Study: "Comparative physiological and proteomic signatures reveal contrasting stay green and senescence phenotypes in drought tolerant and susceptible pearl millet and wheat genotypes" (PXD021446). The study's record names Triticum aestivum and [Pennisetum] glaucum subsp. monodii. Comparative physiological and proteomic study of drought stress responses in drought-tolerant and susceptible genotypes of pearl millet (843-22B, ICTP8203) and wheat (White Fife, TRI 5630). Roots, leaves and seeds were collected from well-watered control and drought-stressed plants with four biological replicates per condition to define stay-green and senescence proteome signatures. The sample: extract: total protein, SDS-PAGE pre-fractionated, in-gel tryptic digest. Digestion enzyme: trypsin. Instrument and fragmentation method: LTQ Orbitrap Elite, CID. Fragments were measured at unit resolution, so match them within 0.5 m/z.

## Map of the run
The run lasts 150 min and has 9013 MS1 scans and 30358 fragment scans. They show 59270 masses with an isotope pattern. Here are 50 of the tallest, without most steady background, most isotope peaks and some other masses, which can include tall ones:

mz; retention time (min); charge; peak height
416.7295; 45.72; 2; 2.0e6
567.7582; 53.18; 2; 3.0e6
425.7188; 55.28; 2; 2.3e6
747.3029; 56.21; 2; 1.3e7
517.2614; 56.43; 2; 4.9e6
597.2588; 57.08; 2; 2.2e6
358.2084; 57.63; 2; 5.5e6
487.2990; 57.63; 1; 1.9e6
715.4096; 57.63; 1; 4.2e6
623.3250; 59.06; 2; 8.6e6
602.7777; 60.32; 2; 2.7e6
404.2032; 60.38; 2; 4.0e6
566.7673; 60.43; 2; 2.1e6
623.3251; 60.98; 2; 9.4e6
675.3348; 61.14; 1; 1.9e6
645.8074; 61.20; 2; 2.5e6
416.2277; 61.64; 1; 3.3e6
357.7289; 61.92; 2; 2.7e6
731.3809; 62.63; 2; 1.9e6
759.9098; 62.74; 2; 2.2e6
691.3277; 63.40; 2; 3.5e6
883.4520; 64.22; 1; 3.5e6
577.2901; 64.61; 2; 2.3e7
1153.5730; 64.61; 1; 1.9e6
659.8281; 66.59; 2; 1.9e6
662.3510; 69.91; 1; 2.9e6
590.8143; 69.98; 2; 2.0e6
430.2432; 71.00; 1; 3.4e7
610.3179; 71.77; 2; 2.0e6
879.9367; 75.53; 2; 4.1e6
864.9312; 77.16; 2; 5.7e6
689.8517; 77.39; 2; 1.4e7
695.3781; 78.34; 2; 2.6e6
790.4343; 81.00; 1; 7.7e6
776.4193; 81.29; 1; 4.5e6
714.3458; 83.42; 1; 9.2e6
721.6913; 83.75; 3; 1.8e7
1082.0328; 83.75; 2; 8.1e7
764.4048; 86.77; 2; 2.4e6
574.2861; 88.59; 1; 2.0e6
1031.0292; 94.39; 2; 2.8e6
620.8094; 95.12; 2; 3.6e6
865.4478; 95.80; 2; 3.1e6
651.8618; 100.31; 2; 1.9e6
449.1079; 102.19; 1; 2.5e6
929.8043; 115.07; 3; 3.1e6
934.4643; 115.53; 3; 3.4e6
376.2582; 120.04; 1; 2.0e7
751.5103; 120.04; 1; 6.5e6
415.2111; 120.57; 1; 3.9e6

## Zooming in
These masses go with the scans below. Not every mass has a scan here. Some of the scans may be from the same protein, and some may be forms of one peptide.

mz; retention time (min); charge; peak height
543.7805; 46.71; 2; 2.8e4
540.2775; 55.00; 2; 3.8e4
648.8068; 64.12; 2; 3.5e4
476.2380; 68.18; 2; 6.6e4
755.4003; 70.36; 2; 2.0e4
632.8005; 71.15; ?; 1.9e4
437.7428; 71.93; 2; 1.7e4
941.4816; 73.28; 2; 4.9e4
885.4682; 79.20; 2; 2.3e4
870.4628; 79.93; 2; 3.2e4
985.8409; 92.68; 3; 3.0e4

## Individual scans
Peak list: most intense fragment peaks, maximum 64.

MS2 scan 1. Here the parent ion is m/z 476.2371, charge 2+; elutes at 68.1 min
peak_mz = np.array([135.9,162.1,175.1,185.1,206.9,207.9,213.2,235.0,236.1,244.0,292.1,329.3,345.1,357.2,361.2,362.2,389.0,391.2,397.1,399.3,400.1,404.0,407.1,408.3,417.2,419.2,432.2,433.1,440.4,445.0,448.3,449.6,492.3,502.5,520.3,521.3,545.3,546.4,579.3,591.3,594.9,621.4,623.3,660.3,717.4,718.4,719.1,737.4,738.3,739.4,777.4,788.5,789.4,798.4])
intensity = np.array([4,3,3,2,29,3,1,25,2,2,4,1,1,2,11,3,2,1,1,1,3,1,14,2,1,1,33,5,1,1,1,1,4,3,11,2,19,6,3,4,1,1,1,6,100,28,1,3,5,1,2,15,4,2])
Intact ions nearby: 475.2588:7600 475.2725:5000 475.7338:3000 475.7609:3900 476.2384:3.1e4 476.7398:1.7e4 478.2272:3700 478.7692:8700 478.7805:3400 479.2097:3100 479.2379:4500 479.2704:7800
Match: YAGDIAWR
Match confidence: near certain, 99%
Close rivals: none
Fragment assignments: 175.1 y1; 235.0 b2; 292.1 b3; 361.2 y2; 362.2 y2 13C; 407.1 b4; 408.3 b4 13C; 432.2 y3; 433.1 y3 13C; 492.3 a5; 520.3 b5; 521.3 b5 13C; 545.3 y4; 546.4 y4 13C; 591.3 b6; 660.3 y5; 717.4 y6; 718.4 y6 13C; 788.5 y7; 789.4 y7 13C

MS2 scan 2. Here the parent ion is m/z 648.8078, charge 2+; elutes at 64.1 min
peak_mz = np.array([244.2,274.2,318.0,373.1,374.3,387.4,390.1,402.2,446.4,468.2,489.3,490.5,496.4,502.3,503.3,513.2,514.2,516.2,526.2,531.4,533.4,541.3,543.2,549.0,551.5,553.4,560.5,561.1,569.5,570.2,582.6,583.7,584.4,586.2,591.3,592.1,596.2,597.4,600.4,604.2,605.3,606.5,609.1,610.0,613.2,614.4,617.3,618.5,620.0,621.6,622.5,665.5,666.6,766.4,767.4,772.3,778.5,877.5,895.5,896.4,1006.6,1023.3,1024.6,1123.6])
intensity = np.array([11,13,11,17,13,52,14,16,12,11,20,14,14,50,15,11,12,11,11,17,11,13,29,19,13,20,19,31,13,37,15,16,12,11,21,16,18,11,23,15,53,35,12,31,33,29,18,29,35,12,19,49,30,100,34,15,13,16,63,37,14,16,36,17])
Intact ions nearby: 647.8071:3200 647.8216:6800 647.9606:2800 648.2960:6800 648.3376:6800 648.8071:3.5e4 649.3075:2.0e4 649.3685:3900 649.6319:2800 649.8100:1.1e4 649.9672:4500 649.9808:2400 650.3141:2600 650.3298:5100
Match: ASNEETYDLVR
Match confidence: near certain, 99%
Close rivals: none
Fragment assignments: 274.2 y2; 387.4 y3; 402.2 b4; 502.3 y4; 503.3 y4 13C; 513.2 b5-H2O or y8²⁺; 514.2 b5-NH3; 531.4 b5; 570.2 y9²⁺; 613.2 y10²⁺; 665.5 y5; 766.4 y6; 767.4 y6 13C; 895.5 y7; 896.4 y7 13C; 1023.3 b9; 1024.6 y8

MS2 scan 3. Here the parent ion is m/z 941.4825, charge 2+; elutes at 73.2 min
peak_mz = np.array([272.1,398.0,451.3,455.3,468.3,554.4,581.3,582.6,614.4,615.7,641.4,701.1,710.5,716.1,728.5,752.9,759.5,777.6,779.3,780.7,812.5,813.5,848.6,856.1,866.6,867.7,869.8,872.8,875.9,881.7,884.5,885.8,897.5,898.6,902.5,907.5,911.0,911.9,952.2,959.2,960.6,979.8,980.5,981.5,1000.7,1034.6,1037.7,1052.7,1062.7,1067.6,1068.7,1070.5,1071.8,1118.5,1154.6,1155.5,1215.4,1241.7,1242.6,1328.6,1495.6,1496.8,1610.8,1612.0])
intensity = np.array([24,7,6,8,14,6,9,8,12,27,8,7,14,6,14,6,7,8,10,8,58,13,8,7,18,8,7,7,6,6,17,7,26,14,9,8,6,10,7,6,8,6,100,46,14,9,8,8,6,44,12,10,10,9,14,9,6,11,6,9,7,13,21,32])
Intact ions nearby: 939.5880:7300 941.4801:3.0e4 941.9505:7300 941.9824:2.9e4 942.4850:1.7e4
Match: VVLLESSSSPAPADAADPR
Match confidence: very likely, 90%
Close rivals: none
Fragment assignments: 272.1 y2; 554.4 b5; 641.4 b6; 710.5 b7-H2O; 728.5 b7; 812.5 y8; 813.5 y8 13C; 884.5 b9-H2O; 902.5 b9; 980.5 y10; 981.5 y10 13C; 1052.7 b11-H2O; 1067.6 y11; 1068.7 y11 13C; 1070.5 b11; 1154.6 y12; 1155.5 y12 13C; 1241.7 y13; 1242.6 y13 13C; 1328.6 y14; 1610.8 b17

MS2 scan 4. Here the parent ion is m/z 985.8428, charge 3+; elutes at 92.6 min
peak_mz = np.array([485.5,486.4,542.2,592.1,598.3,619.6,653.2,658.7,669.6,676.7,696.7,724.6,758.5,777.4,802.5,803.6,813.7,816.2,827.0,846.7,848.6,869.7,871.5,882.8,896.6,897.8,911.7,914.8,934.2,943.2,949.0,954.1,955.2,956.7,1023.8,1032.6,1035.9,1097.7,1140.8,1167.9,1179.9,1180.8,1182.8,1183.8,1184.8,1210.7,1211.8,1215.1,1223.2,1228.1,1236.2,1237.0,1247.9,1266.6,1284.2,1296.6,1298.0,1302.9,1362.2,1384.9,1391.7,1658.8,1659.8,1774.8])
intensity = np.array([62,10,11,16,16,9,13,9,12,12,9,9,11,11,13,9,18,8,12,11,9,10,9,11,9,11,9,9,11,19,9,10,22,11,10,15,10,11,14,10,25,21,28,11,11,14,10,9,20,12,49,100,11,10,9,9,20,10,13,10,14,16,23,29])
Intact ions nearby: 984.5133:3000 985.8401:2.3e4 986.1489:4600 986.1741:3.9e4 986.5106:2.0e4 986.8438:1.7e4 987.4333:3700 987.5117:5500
Match: not identified

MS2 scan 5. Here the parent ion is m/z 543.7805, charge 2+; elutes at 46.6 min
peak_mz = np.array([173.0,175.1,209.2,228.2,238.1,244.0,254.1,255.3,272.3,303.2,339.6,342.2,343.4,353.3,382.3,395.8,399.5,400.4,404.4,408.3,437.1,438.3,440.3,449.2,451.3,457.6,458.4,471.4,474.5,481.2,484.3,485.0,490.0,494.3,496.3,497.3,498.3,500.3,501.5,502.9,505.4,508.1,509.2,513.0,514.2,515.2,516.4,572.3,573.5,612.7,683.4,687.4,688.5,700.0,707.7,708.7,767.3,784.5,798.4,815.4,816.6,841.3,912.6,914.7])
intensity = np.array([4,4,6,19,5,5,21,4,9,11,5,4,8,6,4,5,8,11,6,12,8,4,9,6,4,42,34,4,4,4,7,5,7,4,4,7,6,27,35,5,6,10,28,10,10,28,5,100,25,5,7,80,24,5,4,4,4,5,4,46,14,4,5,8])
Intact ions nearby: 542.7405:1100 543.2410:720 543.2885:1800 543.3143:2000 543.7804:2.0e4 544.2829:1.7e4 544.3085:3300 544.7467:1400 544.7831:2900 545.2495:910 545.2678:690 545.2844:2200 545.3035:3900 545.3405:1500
Match: ATVQDPATGAR
Match confidence: near certain, 99%
Close rivals: none
Fragment assignments: 175.1 y1; 228.2 y2-H2O; 254.1 b3-H2O; 272.3 b3; 303.2 y3; 382.3 b4-H2O; 400.4 b4; 408.3 y8²⁺; 457.6 y9²⁺; 497.3 b5-H2O; 515.2 b5; 516.4 b5 13C; 572.3 y6; 573.5 y6 13C; 683.4 b7; 687.4 y7; 688.5 y7 13C; 767.3 b8-NH3; 784.5 b8; 798.4 y8-NH3; 815.4 y8; 816.6 y8 13C; 912.6 b10

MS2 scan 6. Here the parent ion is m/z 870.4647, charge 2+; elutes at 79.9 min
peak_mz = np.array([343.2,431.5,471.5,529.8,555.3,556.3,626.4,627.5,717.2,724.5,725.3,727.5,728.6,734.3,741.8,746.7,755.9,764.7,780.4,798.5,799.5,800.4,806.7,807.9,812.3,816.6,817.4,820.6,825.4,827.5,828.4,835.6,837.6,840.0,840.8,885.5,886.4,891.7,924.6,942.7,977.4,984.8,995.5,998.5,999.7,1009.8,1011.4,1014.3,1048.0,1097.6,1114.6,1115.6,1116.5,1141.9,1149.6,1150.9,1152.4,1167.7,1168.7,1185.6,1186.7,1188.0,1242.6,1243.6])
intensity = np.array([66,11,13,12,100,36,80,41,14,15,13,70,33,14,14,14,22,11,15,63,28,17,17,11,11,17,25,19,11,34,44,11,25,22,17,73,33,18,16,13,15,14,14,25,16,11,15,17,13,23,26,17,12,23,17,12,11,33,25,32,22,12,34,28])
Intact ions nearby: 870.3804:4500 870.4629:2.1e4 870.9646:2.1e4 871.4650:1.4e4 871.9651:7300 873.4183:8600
Match: IVATIDEISATAPDPAR
Match confidence: near certain, 99%
Close rivals: none
Fragment assignments: 343.2 y3; 555.3 y5; 556.3 y5 13C; 626.4 y6; 627.5 y6 13C; 724.5 b7-H2O; 727.5 y7; 728.6 y7 13C; 780.4 y8-H2O; 798.5 y8; 799.5 y8 13C; 885.5 y9; 886.4 y9 13C; 924.6 b9-H2O; 995.5 b10-H2O; 998.5 y10; 1114.6 b11; 1115.6 b11 13C; 1167.7 b12-H2O; 1168.7 b12-H2O 13C; 1185.6 b12; 1186.7 b12 13C; 1242.6 y12; 1243.6 y12 13C

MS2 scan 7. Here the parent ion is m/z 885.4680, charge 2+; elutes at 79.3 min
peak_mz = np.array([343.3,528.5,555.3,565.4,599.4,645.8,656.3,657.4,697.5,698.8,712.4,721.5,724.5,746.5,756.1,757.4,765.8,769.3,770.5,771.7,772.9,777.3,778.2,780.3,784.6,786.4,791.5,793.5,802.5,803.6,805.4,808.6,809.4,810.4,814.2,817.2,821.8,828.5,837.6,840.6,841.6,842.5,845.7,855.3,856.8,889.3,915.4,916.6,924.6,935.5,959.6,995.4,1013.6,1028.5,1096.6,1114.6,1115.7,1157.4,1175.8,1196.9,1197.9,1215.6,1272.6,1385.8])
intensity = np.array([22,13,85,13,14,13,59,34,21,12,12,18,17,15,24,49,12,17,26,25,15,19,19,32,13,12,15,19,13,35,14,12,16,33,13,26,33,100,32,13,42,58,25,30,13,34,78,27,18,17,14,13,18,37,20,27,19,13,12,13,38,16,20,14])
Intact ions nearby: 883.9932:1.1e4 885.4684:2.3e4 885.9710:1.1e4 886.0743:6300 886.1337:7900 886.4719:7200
Match: IVATIDEISATTPDPAR
Match confidence: near certain, 99%
Close rivals: none
Fragment assignments: 343.3 y3; 555.3 y5; 656.3 y6; 724.5 b7-H2O; 757.4 y7; 828.5 y8; 915.4 y9; 916.6 y9 13C; 924.6 b9-H2O; 1013.6 b10; 1028.5 y10; 1096.6 b11-H2O; 1114.6 b11; 1115.7 b11 13C; 1157.4 y11; 1215.6 b12; 1272.6 y12; 1385.8 y13

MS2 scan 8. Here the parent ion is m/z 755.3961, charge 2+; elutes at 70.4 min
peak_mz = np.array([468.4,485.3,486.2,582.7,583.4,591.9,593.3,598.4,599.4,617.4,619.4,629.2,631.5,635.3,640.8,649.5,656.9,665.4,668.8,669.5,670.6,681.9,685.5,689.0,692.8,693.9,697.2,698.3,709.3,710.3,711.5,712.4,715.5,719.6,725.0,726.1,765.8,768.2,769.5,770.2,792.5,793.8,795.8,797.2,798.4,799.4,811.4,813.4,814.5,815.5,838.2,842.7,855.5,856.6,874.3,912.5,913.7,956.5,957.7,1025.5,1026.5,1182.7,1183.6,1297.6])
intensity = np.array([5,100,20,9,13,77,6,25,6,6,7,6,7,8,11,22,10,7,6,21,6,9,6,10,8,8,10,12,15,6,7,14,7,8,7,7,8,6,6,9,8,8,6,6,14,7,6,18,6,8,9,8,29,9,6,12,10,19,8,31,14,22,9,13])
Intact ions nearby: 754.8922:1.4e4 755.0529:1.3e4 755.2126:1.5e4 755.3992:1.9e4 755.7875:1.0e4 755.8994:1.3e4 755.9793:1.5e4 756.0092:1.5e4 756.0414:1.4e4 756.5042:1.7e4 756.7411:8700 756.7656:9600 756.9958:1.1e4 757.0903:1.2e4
Match: IVDPETGEALPVNR
Match confidence: near certain, 99%
Close rivals: none
Fragment assignments: 485.3 y4; 486.2 y4 13C; 591.9 y11²⁺; 598.4 y5; 599.4 y5 13C; 649.5 y12²⁺; 669.5 y6; 670.6 y6 13C; 712.4 b7; 798.4 y7; 799.4 y7 13C; 855.5 y8; 856.6 y8 13C; 912.5 b9; 956.5 y9; 1025.5 b10; 1026.5 b10 13C; 1182.7 y11; 1183.6 y11 13C; 1297.6 y12

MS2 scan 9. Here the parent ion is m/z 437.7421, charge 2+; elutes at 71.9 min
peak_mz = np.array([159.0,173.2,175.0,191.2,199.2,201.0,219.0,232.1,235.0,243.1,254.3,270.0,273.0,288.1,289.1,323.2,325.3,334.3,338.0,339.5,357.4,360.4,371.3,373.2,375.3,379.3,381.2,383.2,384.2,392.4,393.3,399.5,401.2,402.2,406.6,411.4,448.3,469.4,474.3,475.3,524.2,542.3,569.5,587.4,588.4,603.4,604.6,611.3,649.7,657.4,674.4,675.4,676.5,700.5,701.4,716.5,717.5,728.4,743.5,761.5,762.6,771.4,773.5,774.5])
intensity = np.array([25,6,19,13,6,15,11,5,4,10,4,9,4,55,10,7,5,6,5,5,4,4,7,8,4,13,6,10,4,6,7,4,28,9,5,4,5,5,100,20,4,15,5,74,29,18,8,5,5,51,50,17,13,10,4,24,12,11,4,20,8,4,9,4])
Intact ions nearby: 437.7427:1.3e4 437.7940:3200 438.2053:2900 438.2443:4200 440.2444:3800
Match: TGELWIR
Match confidence: near certain, 98%
Close rivals: none
Fragment assignments: 175.0 y1; 270.0 b3-H2O; 288.1 y2 or b3; 383.2 b4-H2O; 401.2 b4; 402.2 b4 13C; 474.3 y3; 475.3 y3 13C; 587.4 y4; 588.4 y4 13C; 700.5 b6; 701.4 b6 13C; 716.5 y5; 717.5 y5 13C; 773.5 y6; 774.5 y6 13C

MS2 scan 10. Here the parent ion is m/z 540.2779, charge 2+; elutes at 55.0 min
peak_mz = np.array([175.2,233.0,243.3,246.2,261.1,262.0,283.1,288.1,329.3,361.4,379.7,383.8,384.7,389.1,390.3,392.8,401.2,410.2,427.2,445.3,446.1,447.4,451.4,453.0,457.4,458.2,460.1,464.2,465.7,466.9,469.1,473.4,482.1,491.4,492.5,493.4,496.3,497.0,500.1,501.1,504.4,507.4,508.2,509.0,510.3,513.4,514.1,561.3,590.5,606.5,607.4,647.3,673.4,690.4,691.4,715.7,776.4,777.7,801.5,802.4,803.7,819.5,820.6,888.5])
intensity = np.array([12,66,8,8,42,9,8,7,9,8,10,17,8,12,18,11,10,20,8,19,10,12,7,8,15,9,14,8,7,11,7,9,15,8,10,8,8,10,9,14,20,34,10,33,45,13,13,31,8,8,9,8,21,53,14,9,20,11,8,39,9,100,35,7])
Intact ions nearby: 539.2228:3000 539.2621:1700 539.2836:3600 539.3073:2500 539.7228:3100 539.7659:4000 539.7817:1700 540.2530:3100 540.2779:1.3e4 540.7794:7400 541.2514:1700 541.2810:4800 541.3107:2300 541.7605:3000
Match: FLEENTK[Carbamyl]R
Match confidence: very likely, 90%
Close rivals: none
Fragment assignments: 175.2 y1; 261.1 b2; 390.3 b3; 410.2 y6²⁺; 447.4 y3; 466.9 y7²⁺; 561.3 y4; 673.4 y5-NH3; 690.4 y5; 691.4 y5 13C; 801.5 y6-H2O; 802.4 y6-NH3; 819.5 y6; 820.6 y6 13C; 888.5 b7-NH3

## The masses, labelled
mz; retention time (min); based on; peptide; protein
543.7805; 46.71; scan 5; ATVQDPATGAR; Amine oxidase (A0A9R1EPS7)
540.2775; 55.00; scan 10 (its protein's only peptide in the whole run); FLEENTK[Carbamyl]R; Enhancer of mRNA-decapping protein 4 WD40 repeat region domain-containing protein (A0A3B6PN46) (rests on one peptide)
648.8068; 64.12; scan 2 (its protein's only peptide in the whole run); ASNEETYDLVR; TOG domain-containing protein (A0A3B6JEL3) (rests on one peptide)
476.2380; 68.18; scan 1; YAGDIAWR; Amine oxidase (A0A9R1EPS7)
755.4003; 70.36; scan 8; IVDPETGEALPVNR; 4-coumarate--CoA ligase (A0A3B6IYT7)
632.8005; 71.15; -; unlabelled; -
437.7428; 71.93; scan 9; TGELWIR; 4-coumarate--CoA ligase (A0A3B6IYT7)
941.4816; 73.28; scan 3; VVLLESSSSPAPADAADPR; 4-coumarate--CoA ligase (A0A3B6IYT7)
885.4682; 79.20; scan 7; IVATIDEISATTPDPAR; 4-coumarate--CoA ligase (A0A3B6IYT7)
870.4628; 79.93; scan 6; IVATIDEISATAPDPAR; a variant or close relative of 4-coumarate--CoA ligase (A0A3B6IYT7)
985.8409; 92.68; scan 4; unlabelled; -

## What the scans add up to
- Scans 1 and 5: 2 peptides of Amine oxidase (CAMPLR22A2D_LOCUS627, A0A9R1EPS7, Triticum aestivum). These scans cover residues 338-348 and 428-435 of its 733 residues.
- Scans 3, 6, 7, 8 and 9: 5 peptides of 4-coumarate--CoA ligase (LOC123093611, A0A3B6IYT7, Triticum aestivum) or of its close relatives.